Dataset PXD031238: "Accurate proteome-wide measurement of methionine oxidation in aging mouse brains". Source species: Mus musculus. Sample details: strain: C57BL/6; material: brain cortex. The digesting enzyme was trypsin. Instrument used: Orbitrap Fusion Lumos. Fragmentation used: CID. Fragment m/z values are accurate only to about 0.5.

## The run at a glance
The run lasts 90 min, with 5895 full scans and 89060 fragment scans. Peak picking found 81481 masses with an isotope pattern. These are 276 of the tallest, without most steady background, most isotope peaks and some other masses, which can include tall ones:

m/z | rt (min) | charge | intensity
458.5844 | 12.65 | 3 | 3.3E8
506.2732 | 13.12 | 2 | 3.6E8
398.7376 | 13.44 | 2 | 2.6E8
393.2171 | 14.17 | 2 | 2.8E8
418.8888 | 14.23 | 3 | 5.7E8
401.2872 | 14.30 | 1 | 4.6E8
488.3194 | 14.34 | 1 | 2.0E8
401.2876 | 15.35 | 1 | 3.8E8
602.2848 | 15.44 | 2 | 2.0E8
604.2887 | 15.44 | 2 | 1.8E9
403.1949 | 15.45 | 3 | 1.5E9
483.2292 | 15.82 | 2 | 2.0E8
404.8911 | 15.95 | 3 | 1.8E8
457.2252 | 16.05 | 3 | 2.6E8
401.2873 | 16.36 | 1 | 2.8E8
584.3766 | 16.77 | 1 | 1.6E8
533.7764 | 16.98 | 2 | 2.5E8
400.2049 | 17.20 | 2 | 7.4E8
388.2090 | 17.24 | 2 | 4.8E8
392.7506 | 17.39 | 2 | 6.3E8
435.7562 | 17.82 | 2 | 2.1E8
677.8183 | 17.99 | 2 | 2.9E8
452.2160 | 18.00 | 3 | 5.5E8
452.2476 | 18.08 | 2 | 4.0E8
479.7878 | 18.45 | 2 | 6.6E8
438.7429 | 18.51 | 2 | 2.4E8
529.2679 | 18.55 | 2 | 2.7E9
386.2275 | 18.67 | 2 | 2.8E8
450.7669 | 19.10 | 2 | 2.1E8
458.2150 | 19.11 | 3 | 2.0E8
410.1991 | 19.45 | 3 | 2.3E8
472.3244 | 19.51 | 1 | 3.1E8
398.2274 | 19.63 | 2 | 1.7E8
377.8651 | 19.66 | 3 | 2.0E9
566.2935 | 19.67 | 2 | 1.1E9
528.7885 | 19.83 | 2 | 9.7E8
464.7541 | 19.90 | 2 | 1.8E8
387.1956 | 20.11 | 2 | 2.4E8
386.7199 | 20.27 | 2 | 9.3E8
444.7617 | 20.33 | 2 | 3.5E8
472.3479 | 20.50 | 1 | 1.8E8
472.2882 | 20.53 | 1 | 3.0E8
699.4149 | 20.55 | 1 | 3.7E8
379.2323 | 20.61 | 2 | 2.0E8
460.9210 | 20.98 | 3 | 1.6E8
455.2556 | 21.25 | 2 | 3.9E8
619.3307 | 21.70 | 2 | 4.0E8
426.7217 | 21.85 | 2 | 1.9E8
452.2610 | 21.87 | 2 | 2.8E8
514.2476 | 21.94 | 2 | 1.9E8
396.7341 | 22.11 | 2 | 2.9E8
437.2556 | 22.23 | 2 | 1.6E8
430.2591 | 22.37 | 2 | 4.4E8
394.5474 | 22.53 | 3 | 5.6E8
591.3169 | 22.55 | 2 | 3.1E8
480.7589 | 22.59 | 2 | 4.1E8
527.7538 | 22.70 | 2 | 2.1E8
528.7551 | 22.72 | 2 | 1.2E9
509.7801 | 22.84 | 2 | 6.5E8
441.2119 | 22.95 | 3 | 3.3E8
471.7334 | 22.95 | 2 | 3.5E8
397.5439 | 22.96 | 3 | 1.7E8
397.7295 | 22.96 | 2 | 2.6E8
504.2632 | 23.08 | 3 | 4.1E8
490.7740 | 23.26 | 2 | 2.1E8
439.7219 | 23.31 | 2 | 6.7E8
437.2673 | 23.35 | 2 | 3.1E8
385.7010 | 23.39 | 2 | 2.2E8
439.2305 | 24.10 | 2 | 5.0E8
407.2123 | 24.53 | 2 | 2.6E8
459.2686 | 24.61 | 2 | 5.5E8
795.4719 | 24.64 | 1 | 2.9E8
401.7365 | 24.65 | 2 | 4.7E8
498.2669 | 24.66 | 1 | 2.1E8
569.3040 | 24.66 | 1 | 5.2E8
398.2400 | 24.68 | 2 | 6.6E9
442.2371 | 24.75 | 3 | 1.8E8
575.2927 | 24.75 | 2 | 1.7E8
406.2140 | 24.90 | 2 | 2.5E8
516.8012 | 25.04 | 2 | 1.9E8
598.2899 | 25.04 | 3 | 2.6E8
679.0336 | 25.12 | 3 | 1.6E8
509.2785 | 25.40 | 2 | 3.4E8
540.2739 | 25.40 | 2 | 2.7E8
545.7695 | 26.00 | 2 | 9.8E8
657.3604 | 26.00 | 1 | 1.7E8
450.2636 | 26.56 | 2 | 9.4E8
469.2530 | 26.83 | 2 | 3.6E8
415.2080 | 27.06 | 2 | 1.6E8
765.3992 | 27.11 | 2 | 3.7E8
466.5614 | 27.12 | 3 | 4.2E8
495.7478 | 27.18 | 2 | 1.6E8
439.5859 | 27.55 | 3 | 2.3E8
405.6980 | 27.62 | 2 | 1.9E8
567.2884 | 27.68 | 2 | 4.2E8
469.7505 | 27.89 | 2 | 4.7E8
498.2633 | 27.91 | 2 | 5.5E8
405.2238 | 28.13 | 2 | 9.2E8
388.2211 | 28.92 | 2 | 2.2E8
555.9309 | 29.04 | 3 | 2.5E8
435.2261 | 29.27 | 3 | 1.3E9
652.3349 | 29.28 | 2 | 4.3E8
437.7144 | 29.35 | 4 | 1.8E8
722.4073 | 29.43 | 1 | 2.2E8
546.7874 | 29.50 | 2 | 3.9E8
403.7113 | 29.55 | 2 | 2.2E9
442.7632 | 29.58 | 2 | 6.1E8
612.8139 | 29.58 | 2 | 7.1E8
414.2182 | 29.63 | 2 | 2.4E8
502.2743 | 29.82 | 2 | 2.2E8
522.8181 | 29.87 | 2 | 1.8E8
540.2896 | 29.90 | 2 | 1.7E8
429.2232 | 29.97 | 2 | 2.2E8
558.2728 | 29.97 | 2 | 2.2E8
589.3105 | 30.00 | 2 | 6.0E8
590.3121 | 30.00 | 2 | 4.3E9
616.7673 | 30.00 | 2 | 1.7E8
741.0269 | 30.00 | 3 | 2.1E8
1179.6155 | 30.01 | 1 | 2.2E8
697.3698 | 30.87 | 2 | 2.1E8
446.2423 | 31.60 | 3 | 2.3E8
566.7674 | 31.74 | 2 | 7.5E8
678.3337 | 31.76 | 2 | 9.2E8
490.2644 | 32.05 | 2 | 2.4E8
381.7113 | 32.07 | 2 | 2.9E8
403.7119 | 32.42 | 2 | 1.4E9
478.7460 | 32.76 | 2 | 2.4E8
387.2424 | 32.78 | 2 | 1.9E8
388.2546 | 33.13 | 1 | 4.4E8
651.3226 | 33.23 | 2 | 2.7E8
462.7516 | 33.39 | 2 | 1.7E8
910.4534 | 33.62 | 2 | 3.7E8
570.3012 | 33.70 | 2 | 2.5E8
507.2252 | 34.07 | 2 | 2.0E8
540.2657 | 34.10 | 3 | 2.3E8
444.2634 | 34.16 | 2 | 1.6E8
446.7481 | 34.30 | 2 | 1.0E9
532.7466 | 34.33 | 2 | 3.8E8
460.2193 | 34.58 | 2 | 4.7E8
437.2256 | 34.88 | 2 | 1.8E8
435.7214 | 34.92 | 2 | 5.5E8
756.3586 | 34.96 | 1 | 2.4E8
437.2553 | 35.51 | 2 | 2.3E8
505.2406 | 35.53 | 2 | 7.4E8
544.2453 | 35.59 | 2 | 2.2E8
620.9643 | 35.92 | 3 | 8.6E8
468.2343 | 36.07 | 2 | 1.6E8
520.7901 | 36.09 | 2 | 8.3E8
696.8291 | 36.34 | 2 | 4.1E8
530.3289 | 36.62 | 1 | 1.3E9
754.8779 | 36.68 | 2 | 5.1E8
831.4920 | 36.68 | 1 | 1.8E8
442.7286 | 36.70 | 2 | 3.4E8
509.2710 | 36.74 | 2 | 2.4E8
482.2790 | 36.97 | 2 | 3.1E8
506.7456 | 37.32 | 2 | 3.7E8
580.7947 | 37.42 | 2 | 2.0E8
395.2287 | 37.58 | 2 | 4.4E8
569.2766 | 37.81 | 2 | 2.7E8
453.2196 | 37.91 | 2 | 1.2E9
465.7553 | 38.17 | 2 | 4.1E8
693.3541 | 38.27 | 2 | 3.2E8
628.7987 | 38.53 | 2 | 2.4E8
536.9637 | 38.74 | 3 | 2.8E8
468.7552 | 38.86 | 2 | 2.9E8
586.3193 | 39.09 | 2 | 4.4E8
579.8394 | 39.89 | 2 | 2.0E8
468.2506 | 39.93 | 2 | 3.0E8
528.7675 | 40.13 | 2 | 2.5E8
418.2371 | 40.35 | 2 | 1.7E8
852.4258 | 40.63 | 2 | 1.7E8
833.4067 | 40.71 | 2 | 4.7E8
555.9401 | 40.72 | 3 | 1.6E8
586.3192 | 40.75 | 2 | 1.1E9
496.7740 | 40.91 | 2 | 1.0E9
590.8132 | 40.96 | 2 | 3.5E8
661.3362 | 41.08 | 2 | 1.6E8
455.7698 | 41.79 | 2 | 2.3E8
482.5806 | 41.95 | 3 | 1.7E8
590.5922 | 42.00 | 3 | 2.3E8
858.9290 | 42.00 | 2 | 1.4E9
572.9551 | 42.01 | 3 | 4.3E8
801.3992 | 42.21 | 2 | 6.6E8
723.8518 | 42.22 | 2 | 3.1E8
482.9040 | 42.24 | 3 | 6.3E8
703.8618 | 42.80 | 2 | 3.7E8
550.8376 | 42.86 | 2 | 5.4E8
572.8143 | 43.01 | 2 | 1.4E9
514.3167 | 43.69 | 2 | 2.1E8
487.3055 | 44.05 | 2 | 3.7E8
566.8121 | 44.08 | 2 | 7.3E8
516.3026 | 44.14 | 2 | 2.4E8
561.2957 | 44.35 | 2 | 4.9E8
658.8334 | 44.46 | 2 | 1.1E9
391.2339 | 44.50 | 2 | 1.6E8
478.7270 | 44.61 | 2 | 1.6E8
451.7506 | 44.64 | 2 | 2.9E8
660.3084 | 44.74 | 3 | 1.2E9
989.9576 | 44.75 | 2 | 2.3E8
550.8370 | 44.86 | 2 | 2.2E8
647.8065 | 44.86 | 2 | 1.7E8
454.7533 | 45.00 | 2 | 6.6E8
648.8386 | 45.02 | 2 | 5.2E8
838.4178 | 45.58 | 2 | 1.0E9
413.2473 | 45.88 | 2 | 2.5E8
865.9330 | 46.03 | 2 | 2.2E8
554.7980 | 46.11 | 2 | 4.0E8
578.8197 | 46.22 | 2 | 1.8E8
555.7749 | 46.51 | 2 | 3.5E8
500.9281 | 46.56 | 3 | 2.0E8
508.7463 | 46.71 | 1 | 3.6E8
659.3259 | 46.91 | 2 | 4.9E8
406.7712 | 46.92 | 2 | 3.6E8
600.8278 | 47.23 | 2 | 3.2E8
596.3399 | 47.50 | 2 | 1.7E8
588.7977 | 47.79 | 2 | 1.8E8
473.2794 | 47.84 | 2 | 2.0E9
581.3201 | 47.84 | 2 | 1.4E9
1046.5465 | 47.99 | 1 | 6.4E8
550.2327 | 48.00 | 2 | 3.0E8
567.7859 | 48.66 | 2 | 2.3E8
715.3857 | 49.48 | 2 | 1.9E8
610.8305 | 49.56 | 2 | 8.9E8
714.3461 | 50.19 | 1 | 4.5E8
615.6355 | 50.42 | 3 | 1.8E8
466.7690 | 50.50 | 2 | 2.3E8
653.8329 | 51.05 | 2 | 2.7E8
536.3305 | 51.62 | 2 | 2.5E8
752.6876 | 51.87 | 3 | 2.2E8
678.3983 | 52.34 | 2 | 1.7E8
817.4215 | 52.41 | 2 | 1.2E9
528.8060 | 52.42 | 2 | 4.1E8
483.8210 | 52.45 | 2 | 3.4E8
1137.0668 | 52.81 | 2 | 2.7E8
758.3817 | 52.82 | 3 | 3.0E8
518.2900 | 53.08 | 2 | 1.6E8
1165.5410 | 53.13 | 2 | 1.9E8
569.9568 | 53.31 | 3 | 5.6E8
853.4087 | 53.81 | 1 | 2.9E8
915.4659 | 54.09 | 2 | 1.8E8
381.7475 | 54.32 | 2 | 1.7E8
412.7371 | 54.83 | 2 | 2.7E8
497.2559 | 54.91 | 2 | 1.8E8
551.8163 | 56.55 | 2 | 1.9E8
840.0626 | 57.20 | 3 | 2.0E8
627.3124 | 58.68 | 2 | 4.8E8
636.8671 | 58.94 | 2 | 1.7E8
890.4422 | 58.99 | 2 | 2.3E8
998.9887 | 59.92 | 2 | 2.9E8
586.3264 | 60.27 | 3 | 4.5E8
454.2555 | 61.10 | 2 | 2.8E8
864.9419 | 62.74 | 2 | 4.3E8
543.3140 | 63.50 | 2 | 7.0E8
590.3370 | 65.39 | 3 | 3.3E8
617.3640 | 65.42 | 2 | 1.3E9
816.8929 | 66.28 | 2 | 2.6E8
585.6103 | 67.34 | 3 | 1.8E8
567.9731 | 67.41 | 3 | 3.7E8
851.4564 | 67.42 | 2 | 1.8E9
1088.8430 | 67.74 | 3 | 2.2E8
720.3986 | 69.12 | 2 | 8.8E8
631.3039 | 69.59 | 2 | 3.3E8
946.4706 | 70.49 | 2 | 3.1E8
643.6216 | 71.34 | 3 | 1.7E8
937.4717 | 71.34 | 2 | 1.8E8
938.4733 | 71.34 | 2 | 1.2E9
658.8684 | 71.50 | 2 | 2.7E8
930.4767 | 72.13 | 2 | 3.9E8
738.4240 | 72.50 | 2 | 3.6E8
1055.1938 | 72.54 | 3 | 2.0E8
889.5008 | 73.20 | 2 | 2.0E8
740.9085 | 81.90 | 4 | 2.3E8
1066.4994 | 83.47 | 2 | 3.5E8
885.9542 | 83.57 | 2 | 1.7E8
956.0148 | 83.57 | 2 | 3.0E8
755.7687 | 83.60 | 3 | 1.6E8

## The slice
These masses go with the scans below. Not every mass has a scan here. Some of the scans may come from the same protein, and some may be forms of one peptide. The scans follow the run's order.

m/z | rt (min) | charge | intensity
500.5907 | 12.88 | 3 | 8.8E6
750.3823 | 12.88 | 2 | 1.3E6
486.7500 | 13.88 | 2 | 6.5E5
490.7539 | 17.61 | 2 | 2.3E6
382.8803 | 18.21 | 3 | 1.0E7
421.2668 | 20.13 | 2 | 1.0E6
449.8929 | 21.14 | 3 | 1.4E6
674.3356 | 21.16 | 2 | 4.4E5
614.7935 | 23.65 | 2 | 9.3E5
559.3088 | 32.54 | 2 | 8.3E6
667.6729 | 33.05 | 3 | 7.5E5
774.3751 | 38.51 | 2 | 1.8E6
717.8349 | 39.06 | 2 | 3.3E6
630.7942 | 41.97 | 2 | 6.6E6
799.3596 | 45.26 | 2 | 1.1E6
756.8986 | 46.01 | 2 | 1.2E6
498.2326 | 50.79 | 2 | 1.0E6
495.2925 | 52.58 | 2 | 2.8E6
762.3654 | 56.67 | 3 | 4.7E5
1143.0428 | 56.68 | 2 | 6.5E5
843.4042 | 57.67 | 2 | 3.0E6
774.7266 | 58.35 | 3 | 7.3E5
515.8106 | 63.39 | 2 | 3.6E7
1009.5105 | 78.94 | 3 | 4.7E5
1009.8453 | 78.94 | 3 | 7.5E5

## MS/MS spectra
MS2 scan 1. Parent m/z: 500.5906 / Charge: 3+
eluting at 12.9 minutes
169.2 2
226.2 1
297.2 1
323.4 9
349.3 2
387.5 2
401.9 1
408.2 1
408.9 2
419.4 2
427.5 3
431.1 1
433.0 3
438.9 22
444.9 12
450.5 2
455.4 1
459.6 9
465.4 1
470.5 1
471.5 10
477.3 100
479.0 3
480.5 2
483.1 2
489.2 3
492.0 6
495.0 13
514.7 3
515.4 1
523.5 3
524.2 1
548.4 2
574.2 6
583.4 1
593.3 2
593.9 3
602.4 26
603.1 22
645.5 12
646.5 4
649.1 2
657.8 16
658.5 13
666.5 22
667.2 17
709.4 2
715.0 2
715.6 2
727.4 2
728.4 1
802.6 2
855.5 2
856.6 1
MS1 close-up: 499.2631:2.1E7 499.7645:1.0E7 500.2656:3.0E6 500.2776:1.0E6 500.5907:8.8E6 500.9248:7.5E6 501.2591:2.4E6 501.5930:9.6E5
Fragment matches:
477.3,y4
645.5,y6 +PA
323.4,y6++
459.6,y9++ +GSK
523.5,y10++ +Q
574.2,y11++ +T
602.4,y12++ +G
666.5,y13++ +Q
444.9,y13+++
715.0,y14++ +P
855.5,b9
450.5,y9-H2O++
495.0,p-H2O+++
646.5,y6 iso1
856.6,b9 iso1
Shortlist:
  APQGTQGSKPAQSSR - 99%
Protein: Uncharacterized protein C1orf198 homolog (Q8C3W1)

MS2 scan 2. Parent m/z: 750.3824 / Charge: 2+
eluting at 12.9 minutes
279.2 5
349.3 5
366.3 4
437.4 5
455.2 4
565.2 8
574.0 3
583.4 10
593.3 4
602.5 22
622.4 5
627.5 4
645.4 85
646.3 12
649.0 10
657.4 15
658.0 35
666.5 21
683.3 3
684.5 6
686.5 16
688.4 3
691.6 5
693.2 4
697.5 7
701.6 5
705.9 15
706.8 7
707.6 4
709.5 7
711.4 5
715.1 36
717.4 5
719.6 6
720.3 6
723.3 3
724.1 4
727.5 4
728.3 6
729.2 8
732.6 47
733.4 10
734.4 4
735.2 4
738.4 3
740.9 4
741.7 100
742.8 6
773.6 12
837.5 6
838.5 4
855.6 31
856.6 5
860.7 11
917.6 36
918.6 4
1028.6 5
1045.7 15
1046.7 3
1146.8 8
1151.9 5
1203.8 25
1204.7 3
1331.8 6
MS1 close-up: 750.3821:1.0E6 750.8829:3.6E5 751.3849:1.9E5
Same neutral mass as scan 1, at another charge and at about the same time. Recurring here: scan 1's b9, y6, y11++, y12++, y13++ and y14++.
Fragment matches:
349.3,y3 +SSR
645.4,y6 +PAQ
773.6,y7 +K
860.7,y8 +S
917.6,y9 +G
1045.7,y10 +Q
1146.8,y11 +T
574.0,y11++
1203.8,y12 +G
602.5,y12++
1331.8,y13 +Q
666.5,y13++
715.1,y14++ +P
583.4,b6
727.5,b8 +GS
855.6,b9 +K
1151.9,b12 +PAQ
627.5,y6-H2O
1028.6,y10-NH3
565.2,y11-H2O++
705.9,y14-H2O++
437.4,b5-H2O
622.4,b7-H2O
709.5,b8-H2O
837.5,b9-H2O
741.7,p-H2O++
646.3,y6 iso1
856.6,b9 iso1
918.6,y9 iso1
1046.7,y10 iso1
1204.7,y12 iso1
Shortlist:
  APQGTQGSKPAQSSR - 99%
Protein: Uncharacterized protein C1orf198 homolog (Q8C3W1)

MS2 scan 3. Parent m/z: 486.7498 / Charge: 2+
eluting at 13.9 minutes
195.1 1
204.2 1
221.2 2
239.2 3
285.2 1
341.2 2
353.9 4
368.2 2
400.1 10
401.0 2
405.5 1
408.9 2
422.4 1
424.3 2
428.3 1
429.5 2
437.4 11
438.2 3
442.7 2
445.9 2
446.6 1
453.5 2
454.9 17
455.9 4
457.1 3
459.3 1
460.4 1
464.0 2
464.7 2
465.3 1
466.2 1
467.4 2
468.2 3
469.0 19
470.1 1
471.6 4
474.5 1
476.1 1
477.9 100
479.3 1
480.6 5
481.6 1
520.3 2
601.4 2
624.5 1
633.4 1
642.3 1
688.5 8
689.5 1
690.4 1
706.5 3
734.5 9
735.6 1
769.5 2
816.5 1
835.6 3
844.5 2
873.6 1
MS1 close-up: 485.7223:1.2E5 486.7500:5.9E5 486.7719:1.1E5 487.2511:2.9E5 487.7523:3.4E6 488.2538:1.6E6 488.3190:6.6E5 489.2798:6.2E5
Fragment matches:
341.2,y3 +HGK
601.4,y5 +IM[Oxidation]
688.5,y6 +S
408.9,y7++ +Q
437.4,y8++ +G
400.1,y7-H2O++
468.2,b5-NH3
477.9,p-H2O++
689.5,y6 iso1
Shortlist:
  VGQSIM[Oxidation]HGK - 99%
Protein: Adenylate cyclase type 9 (Adcy9, P51830)

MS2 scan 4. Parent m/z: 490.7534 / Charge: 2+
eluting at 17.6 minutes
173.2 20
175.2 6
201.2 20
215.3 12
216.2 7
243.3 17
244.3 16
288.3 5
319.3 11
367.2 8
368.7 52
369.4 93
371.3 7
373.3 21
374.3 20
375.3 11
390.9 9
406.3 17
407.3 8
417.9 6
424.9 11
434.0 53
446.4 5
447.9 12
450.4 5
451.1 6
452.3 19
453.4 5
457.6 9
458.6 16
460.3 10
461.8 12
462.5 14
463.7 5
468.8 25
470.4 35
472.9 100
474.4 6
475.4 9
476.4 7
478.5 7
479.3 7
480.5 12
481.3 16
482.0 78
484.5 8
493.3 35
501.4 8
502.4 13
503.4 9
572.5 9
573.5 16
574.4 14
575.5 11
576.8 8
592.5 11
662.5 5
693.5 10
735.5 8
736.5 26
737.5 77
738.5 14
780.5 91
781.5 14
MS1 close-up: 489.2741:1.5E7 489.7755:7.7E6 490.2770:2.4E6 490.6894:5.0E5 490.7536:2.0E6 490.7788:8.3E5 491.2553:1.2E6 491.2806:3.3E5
Fragment matches:
175.2,y1 +R
319.3,y3 +GS
406.3,y4 +S
493.3,y5 +S
592.5,y6 +V
693.5,y7 +T
780.5,y8 +S
390.9,y8++
201.2,b2 +SI
288.3,b3 +S
662.5,b7
371.3,b4-H2O
470.4,b5-H2O
173.2,a2
482.0,p-H2O++
781.5,y8 iso1
Shortlist:
  SISTVSSGSR - 99%
Protein: Protein sprouty homolog 2 (Spry2, Q9QXV8)

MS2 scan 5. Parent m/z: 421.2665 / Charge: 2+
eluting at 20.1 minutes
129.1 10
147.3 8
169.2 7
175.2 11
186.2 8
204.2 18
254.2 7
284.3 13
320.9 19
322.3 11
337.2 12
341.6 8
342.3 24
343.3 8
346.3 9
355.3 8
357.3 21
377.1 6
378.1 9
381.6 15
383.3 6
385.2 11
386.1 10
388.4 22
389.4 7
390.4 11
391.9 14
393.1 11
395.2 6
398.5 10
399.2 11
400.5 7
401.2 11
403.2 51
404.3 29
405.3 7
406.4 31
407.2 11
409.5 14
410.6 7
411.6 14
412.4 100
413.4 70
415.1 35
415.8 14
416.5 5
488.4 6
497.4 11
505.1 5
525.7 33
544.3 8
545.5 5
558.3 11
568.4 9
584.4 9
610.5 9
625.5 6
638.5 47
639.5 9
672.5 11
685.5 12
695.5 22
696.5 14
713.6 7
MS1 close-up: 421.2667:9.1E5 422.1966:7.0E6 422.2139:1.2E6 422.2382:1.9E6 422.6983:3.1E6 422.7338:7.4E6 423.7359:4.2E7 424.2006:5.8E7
Fragment matches:
147.3,y1 +K
204.2,y2 +G
685.5,y7
254.2,b2 +RP
638.5,b6
695.5,b7 +G
186.2,y2-H2O
497.4,a5
610.5,a6
129.1,a1 or y1-H2O
412.4,p-H2O++
639.5,b6 iso1
Shortlist:
  RPASLIGK - 95%
Protein: Adenylate cyclase type 9 (Adcy9, P51830)

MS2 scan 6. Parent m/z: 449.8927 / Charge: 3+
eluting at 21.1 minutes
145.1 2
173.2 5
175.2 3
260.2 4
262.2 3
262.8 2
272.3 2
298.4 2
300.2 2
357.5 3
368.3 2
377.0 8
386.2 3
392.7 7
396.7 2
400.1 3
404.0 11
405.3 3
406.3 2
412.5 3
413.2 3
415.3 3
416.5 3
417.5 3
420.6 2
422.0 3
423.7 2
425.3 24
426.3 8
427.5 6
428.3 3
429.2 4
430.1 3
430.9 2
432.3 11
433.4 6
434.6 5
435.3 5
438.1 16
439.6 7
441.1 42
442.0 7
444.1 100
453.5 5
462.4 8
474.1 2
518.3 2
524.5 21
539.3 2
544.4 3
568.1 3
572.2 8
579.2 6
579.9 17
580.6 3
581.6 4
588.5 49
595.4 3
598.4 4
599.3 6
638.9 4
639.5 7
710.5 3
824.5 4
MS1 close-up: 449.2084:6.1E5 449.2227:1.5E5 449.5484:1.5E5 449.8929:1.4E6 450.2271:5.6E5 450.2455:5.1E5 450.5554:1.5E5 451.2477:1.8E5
Fragment matches:
175.2,y1 +R
262.2,y2 +S
425.3,y3 +Y
595.4,y5 +AV
710.5,y6 +D
588.5,y10++
173.2,b2 +AT
539.3,b5 +QTH
377.0,b7++ +VD
824.5,b8 +A
462.4,b9++ +V
404.0,b8-H2O++
145.1,a2
524.5,y4 or y9++
444.1,p-H2O+++
426.3,y3 iso1
Shortlist:
  ATQTHVDAVYSR - 99%
Protein: HEAT repeat-containing protein 5B (Heatr5b, Q8C547)

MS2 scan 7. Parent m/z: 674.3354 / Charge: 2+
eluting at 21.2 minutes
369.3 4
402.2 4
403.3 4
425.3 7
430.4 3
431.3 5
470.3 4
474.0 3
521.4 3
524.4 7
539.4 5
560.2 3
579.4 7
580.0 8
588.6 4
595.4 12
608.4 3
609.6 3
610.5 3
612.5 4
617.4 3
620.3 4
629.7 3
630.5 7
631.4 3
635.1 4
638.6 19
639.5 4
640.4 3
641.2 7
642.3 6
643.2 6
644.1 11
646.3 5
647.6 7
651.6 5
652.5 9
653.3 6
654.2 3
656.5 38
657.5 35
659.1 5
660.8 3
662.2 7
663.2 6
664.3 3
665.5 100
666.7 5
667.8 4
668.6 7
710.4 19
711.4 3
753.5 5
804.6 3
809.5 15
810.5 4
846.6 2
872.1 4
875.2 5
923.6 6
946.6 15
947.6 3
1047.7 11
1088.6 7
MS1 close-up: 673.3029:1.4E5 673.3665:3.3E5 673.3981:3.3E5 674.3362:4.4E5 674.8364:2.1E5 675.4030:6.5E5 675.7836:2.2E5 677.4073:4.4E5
Same neutral mass as scan 6, at another charge and at about the same time. The peaks in common include scan 6's b5, y3, y5 and y6.
Fragment matches:
425.3,y3 +YSR
524.4,y4 +V
595.4,y5 +A
710.4,y6 +D
809.5,y7 +V
946.6,y8 +H
1047.7,y9 +T
539.4,b5
638.6,b6 +V
753.5,b7 +D
923.6,b9 +AV
521.4,b5-H2O
665.5,p-H2O++
639.5,b6 iso1
711.4,y6 iso1
810.5,y7 iso1
947.6,y8 iso1
Shortlist:
  ATQTHVDAVYSR - 99%
Protein: HEAT repeat-containing protein 5B (Heatr5b, Q8C547)

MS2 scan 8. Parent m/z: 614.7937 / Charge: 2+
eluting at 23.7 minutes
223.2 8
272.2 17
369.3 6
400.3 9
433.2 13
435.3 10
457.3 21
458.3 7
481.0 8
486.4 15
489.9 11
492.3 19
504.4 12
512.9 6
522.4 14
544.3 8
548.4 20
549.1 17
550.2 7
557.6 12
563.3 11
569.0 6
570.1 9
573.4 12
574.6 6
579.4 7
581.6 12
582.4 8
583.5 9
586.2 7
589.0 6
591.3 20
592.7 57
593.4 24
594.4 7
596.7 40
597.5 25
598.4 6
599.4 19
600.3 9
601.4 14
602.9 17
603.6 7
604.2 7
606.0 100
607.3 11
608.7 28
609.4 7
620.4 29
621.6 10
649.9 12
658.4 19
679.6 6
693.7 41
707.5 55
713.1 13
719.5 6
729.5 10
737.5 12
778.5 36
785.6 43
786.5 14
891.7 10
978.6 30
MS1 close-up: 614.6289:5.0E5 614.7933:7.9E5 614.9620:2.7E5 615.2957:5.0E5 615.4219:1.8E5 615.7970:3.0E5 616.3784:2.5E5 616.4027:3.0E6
Fragment matches:
435.3,y5
492.3,y6 +G
563.3,y7 +A
620.4,y8 +G
707.5,y9 +S
778.5,y10 +A
891.7,y11 +L
978.6,y12 +S
489.9,y12++
522.4,b5
609.4,b6 +S
737.5,b8 +GA
433.2,b4-H2O
504.4,b5-H2O
591.3,b6-H2O
719.5,b8-H2O
223.2,a2
606.0,p-H2O++
Shortlist:
  SYSLASGAGGSGSK - 99%
Protein: Ras-related protein Rab-40C (Rab40c, Q8VHQ4)

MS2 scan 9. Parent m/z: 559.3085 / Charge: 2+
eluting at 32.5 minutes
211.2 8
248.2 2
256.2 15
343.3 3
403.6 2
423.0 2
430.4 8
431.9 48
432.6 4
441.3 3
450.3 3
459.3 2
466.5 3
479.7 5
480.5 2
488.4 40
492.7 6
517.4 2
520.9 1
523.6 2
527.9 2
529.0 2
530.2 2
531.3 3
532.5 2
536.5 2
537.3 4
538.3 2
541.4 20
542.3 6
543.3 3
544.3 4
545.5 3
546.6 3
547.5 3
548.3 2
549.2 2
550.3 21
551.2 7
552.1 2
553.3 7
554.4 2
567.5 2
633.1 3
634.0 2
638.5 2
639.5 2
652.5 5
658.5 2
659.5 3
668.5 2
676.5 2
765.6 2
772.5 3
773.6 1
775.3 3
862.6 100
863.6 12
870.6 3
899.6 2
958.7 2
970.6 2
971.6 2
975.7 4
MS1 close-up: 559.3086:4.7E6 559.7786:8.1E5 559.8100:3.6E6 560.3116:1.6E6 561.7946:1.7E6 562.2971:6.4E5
Fragment matches:
248.2,y2 +TK
450.3,y4 +SD
652.5,y6 +TT
765.6,y7 +L
862.6,y8 +P
431.9,y8++
975.7,y9 +L
488.4,y9++
256.2,b3 +AAL
466.5,b5 +PL
567.5,b6 +T
668.5,b7 +T
870.6,b9 +SD
971.6,b10 +T
958.7,y9-NH3
550.3,p-H2O++
863.6,y8 iso1
Shortlist:
  AALPLTTSDTK - 99%
Protein: E3 ubiquitin-protein ligase HUWE1 (Huwe1, Q7TMY8)

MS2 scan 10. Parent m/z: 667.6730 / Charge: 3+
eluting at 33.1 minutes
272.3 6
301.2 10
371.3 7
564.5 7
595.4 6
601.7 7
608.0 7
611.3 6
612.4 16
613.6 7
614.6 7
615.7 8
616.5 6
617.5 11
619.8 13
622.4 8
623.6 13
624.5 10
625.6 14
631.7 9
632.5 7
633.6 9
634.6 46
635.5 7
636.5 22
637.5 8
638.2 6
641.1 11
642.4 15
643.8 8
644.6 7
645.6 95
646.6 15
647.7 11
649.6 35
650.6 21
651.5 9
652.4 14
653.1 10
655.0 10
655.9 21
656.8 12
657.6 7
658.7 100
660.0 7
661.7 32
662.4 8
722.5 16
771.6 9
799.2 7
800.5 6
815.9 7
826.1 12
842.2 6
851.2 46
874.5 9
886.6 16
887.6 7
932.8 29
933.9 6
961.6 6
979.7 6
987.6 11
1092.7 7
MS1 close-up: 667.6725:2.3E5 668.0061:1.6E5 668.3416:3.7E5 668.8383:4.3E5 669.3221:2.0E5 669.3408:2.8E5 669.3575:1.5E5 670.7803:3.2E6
Fragment matches:
272.3,y2 +PR
371.3,y3 +V
642.4,y6 +SAL
771.6,y7 +E
886.6,y8 +D
564.5,y10++ +LK
851.2,y15++
932.8,y16++ +Y
622.4,y16+++
301.2,b2 +HY
617.5,b5 +TSQ
874.5,b7 +QE
987.6,b8 +L
625.6,y6-NH3
661.7,p-H2O+++
887.6,y8 iso1
Shortlist:
  HYTSQQELKDESALVPR - 99%
Protein: Disks large-associated protein 1 (Dlgap1, Q9D415)

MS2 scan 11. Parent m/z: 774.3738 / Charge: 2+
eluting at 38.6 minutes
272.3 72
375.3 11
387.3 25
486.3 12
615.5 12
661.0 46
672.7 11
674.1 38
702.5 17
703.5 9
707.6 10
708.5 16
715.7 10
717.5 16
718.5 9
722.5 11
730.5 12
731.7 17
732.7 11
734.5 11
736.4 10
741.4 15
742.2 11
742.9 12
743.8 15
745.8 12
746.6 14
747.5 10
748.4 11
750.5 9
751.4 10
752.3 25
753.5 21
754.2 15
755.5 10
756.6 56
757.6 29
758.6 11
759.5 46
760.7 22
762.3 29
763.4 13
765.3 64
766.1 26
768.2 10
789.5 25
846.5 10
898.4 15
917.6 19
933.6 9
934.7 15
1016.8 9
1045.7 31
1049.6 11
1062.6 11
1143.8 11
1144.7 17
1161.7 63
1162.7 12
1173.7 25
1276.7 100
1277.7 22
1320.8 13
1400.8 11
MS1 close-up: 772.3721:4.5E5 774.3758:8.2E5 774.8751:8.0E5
Fragment matches:
272.3,y2 +PR
387.3,y3 +D
615.5,y5 +EV
702.5,y6 +S
789.5,y7 +S
917.6,y8 +Q
1045.7,y9 +Q
1173.7,y10 +Q
1320.8,y11 +F
661.0,y11++
717.5,y12++ +L
375.3,b3 +NLF
759.5,b6 +QQQ
846.5,b7 +S
933.6,b8 +S
1062.6,b9 +E
1161.7,b10 +V
1276.7,b11 +D
1144.7,b10-NH3
486.3,b4-NH3 or y4
765.3,p-H2O++
703.5,y6 iso1
1162.7,b10 iso1
1277.7,b11 iso1
Shortlist:
  NLFQQQSSEVDPR - 99%
Protein: Prickle-like protein 1 (Prickle1, Q3U5C7)

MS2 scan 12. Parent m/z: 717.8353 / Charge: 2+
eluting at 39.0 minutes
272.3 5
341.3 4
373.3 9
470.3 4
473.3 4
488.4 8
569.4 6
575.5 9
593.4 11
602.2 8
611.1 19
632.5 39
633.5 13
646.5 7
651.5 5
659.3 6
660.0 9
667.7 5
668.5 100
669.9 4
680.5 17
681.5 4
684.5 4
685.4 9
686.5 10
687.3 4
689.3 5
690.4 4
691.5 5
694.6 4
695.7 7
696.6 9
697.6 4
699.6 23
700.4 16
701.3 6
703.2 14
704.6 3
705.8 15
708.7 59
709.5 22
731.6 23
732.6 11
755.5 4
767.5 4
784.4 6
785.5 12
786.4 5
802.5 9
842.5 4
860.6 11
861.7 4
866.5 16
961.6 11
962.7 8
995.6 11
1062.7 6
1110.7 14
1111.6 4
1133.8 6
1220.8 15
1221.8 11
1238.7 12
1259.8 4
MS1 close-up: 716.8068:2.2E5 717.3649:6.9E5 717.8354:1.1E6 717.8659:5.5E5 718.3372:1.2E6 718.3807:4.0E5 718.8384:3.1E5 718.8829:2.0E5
Fragment matches:
272.3,y2 +PR
373.3,y3 +T
593.4,y5 +GY
680.5,y6 +S
866.5,y7 +W
995.6,y8 +E
1110.7,y9 +D
1238.7,y10 +Q
668.5,y11++ +P
569.4,b5
755.5,b6 +W
842.5,b7 +S
575.5,y5-H2O
611.1,y10-H2O++
708.7,p-H2O++
681.5,y6 iso1
1111.6,y9 iso1
Shortlist:
  VPQDEWSGYTPR - 99%
Protein: Disks large-associated protein 1 (Dlgap1, Q9D415)

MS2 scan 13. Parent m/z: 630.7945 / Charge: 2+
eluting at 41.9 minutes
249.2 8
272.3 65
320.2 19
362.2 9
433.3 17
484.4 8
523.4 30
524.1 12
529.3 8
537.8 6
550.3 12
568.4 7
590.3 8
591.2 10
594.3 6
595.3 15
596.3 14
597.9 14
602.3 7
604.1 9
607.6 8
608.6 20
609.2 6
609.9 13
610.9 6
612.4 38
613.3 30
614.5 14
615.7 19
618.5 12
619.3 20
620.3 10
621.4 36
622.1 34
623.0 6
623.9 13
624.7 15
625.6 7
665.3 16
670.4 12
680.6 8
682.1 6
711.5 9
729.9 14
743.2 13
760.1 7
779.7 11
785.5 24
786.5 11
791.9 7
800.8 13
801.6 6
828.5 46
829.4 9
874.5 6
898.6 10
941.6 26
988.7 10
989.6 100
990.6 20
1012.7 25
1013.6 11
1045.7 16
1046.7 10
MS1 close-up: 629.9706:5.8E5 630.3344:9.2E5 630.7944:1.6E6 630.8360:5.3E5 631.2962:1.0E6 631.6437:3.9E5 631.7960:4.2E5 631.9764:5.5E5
Fragment matches:
272.3,y2 +PR
550.3,y4 +YD
665.3,y5 +D
828.5,y6 +Y
941.6,y7 +L
1012.7,y8 +A
594.3,b5
829.4,y6 iso1
1013.6,y8 iso1
Shortlist:
  M[Oxidation]VALYDYDPR isolated at M+2 - 99%
Protein: RIMS-binding protein 2 (Rimbp2, Q80U40)

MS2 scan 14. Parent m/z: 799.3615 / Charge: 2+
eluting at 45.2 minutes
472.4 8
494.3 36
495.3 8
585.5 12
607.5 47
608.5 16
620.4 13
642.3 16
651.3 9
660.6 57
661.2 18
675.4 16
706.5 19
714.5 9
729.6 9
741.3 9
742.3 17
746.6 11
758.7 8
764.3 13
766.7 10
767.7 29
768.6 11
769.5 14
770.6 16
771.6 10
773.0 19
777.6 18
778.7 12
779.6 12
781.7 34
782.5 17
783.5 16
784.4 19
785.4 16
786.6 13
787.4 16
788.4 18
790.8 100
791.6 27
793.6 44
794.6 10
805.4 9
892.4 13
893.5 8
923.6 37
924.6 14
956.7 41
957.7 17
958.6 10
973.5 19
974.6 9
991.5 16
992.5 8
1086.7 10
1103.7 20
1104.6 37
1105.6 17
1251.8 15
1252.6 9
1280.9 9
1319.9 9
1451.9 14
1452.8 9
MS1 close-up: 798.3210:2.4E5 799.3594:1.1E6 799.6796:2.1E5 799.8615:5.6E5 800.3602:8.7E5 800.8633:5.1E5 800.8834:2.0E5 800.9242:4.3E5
Fragment matches:
494.3,y4
607.5,y5 +I
706.5,y6 +V
793.6,y7 +S
956.7,y8 +Y
1103.7,y9 +M[Oxidation]
1319.9,y11 +SE
660.6,y11++
495.3,b4
642.3,b5 +M[Oxidation]
805.4,b6 +Y
892.4,b7 +S
991.5,b8 +V
1104.6,b9 +I
787.4,b6-H2O
973.5,b8-H2O
790.8,p-H2O++
608.5,y5 iso1
794.6,y7 iso1
893.5,b7 iso1
957.7,y8 iso1
974.6,b8-H2O iso1
992.5,b8 iso1
1105.6,b9 iso1
Shortlist:
  DYSEM[Oxidation]YSVIM[Oxidation]TVK - 99%
Protein: Sodium-dependent neutral amino acid transporter SLC6A17 (Slc6a17, Q8BJI1)

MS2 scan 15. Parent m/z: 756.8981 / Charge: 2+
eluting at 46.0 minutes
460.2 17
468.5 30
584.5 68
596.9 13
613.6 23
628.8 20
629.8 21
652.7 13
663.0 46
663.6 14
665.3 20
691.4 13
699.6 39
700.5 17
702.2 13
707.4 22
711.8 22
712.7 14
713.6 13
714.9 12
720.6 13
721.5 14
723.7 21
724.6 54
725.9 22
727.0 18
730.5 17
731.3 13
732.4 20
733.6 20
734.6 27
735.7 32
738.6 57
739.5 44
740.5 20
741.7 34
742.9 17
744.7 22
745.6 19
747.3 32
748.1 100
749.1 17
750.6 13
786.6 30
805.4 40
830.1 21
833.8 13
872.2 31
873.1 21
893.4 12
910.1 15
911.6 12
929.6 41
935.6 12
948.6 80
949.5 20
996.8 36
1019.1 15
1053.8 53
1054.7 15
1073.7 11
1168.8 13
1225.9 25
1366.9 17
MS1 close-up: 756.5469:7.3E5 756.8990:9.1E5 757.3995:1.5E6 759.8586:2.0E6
Fragment matches:
584.5,y5
699.6,y6 +D
786.6,y7 +S
996.8,y9 +PL
1053.8,y10 +G
1168.8,y11 +D
1225.9,y12 +G
613.6,y12++
663.0,y13++ +V
460.2,b5
929.6,b10
1366.9,b14
911.6,b10-H2O
748.1,p-H2O++
700.5,y6 iso1
1054.7,y10 iso1
Shortlist:
  TSVGDGPLSDPIQVK - 99%
Protein: Receptor-type tyrosine-protein phosphatase S (Ptprs, B0V2N1)

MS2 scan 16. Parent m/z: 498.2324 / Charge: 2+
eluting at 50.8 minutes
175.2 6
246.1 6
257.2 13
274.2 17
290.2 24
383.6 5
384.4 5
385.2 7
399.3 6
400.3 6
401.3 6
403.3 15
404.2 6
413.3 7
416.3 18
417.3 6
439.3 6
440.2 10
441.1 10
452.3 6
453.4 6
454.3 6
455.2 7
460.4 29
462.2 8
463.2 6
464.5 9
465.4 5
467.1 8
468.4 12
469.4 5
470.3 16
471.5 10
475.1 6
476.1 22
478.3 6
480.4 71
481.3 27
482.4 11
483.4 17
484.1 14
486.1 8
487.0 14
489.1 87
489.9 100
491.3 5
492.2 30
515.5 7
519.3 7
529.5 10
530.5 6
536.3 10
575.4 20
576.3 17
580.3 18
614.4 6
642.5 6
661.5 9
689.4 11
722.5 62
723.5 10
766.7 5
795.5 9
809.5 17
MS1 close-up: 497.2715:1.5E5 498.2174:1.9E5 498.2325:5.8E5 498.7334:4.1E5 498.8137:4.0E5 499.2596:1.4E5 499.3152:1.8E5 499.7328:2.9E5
Fragment matches:
175.2,y1 +R
290.2,y2 +D
460.4,y4 +GI
575.4,y5 +D
722.5,y6 +F
809.5,y7 +S
274.2,b2 +WS
536.3,b4 +FD
385.2,y3-H2O
246.1,a2
403.3,b3-H2O or y3
489.1,p-H2O++
723.5,y6 iso1
Shortlist:
  WSFDGIDR - 99%
Protein: Ras-related protein Rab-40C (Rab40c, Q8VHQ4)

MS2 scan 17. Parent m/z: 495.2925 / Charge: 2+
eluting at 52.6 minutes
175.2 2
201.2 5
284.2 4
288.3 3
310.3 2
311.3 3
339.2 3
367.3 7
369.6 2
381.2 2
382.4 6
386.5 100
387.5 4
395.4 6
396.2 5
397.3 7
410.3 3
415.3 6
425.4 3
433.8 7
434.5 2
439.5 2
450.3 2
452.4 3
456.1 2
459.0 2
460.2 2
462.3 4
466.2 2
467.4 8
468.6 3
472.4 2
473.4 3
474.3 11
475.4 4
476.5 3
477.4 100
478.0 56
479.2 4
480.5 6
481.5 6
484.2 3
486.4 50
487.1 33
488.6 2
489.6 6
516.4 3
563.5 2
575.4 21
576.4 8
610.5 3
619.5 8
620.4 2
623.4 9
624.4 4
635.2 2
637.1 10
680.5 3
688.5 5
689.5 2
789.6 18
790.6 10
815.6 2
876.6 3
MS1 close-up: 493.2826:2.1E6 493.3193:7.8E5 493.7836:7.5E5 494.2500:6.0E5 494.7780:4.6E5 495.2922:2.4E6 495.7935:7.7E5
Fragment matches:
175.2,y1 +R
288.3,y2 +I
474.3,y3 +W
575.4,y4 +T
688.5,y5 +I
789.6,y6 +T
876.6,y7 +S
201.2,b2 +LS
415.3,b4 +TI
516.4,b5 +T
815.6,b7 +WI
386.5,y6-H2O++
284.2,b3-H2O
397.3,b4-H2O
486.4,p-H2O++
475.4,y3 iso1
576.4,y4 iso1
689.5,y5 iso1
790.6,y6 iso1
Shortlist:
  LSTITWIR - 99%
Protein: Solute carrier family 7 member 14 (Slc7a14, Q8BXR1)

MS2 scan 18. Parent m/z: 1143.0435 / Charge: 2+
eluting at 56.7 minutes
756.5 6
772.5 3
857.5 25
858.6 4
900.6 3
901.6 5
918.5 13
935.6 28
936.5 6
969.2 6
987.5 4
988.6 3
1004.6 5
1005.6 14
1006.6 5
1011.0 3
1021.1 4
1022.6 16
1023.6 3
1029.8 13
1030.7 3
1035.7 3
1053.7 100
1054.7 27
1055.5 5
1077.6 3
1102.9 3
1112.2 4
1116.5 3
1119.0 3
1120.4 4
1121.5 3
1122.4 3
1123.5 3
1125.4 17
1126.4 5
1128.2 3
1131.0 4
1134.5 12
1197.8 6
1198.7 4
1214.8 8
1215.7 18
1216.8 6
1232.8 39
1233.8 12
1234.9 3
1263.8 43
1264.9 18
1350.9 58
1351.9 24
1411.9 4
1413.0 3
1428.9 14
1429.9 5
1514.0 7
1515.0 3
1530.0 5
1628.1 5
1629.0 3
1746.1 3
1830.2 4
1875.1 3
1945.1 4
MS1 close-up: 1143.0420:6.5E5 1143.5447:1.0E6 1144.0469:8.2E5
Fragment matches:
756.5,y6
857.5,y7 +T
1053.7,y9 +PV
1263.8,y11 +PI
1350.9,y12 +S
1514.0,y13 +Y
1628.1,y14 +N
1830.2,y16 +SD
1945.1,y17 +D
1029.8,y18++ +L
772.5,b7
935.6,b8 +Y
1022.6,b9 +S
1232.8,b11 +PI
1428.9,b13 +PV
1530.0,b14 +T
1746.1,b16 +SE
1875.1,b17 +E
1035.7,y9-H2O
918.5,b8-NH3
1004.6,b9-H2O
1005.6,b9-NH3
1214.8,b11-H2O
1215.7,b11-NH3
1411.9,b13-NH3
1134.5,p-H2O++
858.6,y7 iso1
936.5,b8 iso1
1006.6,b9-NH3 iso1
1023.6,b9 iso1
1054.7,y9 iso1
1216.8,b11-NH3 iso1
1233.8,b11 iso1
1264.9,y11 iso1
1351.9,y12 iso1
1413.0,b13-NH3 iso1
1429.9,b13 iso1
1515.0,y13 iso1
1629.0,y14 iso1
Shortlist:
  NILDSDNYSPIPVTSEETYK - 99%
Protein: Exocyst complex component 6B (Exoc6b, A6H5Z3)

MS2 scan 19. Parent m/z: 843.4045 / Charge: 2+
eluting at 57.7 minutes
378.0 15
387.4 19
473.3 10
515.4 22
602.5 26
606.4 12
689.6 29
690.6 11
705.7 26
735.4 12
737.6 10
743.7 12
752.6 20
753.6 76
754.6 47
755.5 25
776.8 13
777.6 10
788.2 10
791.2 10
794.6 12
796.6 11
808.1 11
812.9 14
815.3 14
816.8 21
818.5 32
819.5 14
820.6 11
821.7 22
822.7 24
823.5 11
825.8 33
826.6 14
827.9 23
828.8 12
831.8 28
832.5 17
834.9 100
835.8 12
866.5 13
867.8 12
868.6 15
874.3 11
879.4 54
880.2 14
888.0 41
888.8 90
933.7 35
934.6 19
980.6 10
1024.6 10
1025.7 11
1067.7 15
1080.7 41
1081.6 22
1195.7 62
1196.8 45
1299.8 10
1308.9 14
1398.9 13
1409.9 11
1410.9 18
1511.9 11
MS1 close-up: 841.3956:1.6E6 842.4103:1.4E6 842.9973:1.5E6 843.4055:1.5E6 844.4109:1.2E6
Fragment matches:
387.4,y3 +VLR
515.4,y5 +GA
602.5,y6 +S
689.6,y7 +S
818.5,y8 +E
933.7,y9 +D
1080.7,y10 +F
1195.7,y11 +D
1308.9,y12 +I
1409.9,y13 +T
705.7,y13++
606.4,b5
753.6,b6 +F
868.6,b7 +D
1299.8,b12
1398.9,b13 +V
1511.9,b14 +L
735.4,b6-H2O
834.9,p-H2O++
690.6,y7 iso1
754.6,b6 iso1
819.5,y8 iso1
934.6,y9 iso1
1081.6,y10 iso1
1196.8,y11 iso1
Shortlist:
  FETIDFDESSGAVLR - 99%
Protein: Receptor-type tyrosine-protein phosphatase S (Ptprs, B0V2N1)

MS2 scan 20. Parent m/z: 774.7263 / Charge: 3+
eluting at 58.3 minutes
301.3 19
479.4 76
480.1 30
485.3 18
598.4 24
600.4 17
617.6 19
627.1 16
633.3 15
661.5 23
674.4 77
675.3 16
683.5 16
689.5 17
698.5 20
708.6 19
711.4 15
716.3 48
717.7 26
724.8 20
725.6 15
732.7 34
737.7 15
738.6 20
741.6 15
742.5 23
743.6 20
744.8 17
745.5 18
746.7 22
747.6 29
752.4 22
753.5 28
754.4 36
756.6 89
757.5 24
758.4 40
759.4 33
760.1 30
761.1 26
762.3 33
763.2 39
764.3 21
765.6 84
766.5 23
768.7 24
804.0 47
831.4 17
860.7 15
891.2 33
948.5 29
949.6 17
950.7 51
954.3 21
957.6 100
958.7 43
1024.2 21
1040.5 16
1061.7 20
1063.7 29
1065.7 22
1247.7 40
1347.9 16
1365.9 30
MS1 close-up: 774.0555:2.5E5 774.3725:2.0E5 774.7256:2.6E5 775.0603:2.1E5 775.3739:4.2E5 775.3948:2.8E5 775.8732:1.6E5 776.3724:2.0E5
Fragment matches:
661.5,y6
732.7,y7 +A
860.7,y8 +Q
957.6,y9 +P
479.4,y9++
716.3,b6
698.5,b6-H2O
958.7,y9 iso1
Shortlist:
  TVSEWISQM[Oxidation]ATLPQASNLATR isolated at M+2 - 60%
Protein: E3 ubiquitin-protein ligase HUWE1 (Huwe1, Q7TMY8), if the peptide is right

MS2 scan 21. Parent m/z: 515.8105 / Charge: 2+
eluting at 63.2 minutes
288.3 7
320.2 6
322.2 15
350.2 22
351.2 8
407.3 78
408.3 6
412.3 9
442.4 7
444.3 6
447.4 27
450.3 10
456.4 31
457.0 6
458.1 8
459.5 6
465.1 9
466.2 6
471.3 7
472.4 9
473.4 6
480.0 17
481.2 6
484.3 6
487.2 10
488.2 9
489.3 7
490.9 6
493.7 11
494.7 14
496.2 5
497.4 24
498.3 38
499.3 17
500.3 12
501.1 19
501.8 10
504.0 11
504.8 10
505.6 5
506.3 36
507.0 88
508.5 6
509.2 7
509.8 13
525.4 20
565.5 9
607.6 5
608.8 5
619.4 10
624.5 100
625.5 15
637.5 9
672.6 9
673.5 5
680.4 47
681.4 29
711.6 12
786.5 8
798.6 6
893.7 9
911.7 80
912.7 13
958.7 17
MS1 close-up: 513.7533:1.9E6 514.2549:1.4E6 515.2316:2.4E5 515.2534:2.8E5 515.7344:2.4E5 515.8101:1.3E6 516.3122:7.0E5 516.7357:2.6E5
Fragment matches:
320.2,y3 +SIT
407.3,y4 +S
506.3,y5 +V
619.4,y6 +I
412.3,b4
525.4,b5 +I
624.5,b6 +V
711.6,b7 +S
798.6,b8 +S
911.7,b9 +I
786.5,y8-H2O
508.5,b5-NH3
607.6,b6-NH3
893.7,b9-H2O
507.0,p-H2O++
408.3,y4 iso1
625.5,b6 iso1
912.7,b9 iso1
Shortlist:
  LIGQIVSSIT - 99%
Protein: Tubulin alpha-1A chain (Tuba1a, P68369) (or a close relative)

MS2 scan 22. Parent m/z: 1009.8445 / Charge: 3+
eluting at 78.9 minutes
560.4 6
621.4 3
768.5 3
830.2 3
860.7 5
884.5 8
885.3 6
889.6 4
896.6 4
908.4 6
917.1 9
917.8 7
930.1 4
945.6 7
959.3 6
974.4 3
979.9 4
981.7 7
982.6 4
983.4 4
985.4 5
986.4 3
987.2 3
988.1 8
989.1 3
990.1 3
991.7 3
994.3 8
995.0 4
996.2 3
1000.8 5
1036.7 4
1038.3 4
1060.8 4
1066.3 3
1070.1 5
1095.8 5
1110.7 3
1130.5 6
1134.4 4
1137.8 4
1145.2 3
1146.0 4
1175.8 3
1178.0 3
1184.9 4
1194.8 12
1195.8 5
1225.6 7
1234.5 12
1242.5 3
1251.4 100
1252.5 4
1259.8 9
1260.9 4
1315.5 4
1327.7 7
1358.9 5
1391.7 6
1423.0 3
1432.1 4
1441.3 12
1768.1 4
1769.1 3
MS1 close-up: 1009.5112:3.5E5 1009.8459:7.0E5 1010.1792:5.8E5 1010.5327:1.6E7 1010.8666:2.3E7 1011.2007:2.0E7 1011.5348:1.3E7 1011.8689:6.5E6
Fragment matches:
560.4,y4
889.6,y7 +ETV
1036.7,y8 +F
1194.8,y10 +GT
884.5,y15++
1234.5,y21++
768.5,b7
896.6,b8 +Q
1110.7,b10 +IT
995.0,b18++
1195.8,y10 iso1
Shortlist:
  SGERQPIQITM[Oxidation]PFTDIGTFETVWQVK isolated at M+3 - 90%
Protein: CB1 cannabinoid receptor-interacting protein 1 (Cnrip1, Q5M8N0)

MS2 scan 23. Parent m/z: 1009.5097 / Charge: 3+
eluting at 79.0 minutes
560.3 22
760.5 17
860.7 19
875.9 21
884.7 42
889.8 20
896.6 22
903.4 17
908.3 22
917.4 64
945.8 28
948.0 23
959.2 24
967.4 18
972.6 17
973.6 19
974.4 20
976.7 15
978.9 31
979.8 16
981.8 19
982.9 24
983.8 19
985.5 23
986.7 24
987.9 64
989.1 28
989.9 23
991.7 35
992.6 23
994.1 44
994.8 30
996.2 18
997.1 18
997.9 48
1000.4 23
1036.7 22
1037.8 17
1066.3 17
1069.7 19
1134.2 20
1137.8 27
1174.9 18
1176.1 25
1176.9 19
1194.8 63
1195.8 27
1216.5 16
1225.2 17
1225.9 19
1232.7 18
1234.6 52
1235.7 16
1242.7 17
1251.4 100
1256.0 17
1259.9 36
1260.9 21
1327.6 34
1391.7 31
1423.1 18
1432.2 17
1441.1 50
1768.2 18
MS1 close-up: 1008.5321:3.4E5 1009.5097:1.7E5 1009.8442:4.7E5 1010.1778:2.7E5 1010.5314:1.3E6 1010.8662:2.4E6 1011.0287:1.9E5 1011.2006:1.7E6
Fragment matches:
560.3,y4
760.5,y6 +TV
1036.7,y8 +FE
1137.8,y9 +T
1194.8,y10 +G
884.7,y15++
1234.6,y21++
1441.1,y24++ +ERQ
896.6,b8
1037.8,y8 iso1
1195.8,y10 iso1
Shortlist:
  SGERQPIQITM[Oxidation]PFTDIGTFETVWQVK isolated at M+2 - 90%
Protein: CB1 cannabinoid receptor-interacting protein 1 (Cnrip1, Q5M8N0)

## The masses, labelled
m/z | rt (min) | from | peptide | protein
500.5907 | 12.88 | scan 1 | APQGTQGSKPAQSSR | Uncharacterized protein C1orf198 homolog (Q8C3W1)
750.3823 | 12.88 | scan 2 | APQGTQGSKPAQSSR | Uncharacterized protein C1orf198 homolog (Q8C3W1)
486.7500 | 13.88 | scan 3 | VGQSIM[Oxidation]HGK | Adcy9
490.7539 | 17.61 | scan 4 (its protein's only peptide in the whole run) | SISTVSSGSR | Spry2 (rests on one peptide)
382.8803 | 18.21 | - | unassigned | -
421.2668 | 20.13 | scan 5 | RPASLIGK | Adcy9
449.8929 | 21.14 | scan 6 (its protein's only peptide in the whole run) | ATQTHVDAVYSR | Heatr5b (rests on one peptide)
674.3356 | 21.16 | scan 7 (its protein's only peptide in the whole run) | ATQTHVDAVYSR | Heatr5b (rests on one peptide)
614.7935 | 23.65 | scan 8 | SYSLASGAGGSGSK | Rab40c
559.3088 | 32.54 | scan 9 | AALPLTTSDTK | Huwe1
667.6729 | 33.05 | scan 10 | HYTSQQELKDESALVPR | Dlgap1
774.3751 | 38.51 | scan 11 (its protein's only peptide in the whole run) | NLFQQQSSEVDPR | Prickle1 (rests on one peptide)
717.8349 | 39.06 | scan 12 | VPQDEWSGYTPR | Dlgap1
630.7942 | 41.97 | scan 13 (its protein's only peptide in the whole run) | M[Oxidation]VALYDYDPR isolated at M+2 | Rimbp2 (rests on one peptide)
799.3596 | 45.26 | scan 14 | DYSEM[Oxidation]YSVIM[Oxidation]TVK | Slc6a17
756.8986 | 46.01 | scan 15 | TSVGDGPLSDPIQVK | Ptprs
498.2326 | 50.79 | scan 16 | WSFDGIDR | Rab40c
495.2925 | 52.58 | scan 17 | LSTITWIR | Slc7a14
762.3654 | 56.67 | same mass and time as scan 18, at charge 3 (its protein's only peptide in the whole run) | NILDSDNYSPIPVTSEETYK | Exoc6b (rests on one peptide)
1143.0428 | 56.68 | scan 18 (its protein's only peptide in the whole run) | NILDSDNYSPIPVTSEETYK | Exoc6b (rests on one peptide)
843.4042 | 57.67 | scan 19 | FETIDFDESSGAVLR | Ptprs
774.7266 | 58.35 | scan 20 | TVSEWISQM[Oxidation]ATLPQASNLATR isolated at M+2 (uncertain) | Huwe1, if the peptide is right
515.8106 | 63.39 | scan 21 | LIGQIVSSIT | Tuba1a (or a close relative)
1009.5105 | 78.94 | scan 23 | SGERQPIQITM[Oxidation]PFTDIGTFETVWQVK isolated at M+2 | Cnrip1
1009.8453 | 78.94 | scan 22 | SGERQPIQITM[Oxidation]PFTDIGTFETVWQVK isolated at M+3 | Cnrip1

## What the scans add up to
- Scans 3 and 5: 2 peptides of Adenylate cyclase type 9 (Adcy9, P51830). These scans cover residues 313-321 and 973-980 of its 1353 residues.
- Scans 8 and 16: 2 peptides of Ras-related protein Rab-40C (Rab40c, Q8VHQ4). These scans cover residues 100-107 and 240-253 of its 281 residues.
- Scans 10 and 12: 2 peptides of Disks large-associated protein 1 (Dlgap1, Q9D415). These scans cover residues 74-90 and 326-337 of its 992 residues.
- Scans 15 and 19: 2 peptides of Receptor-type tyrosine-protein phosphatase S (Ptprs, B0V2N1). These scans cover residues 78-92 and 492-506 of its 1907 residues.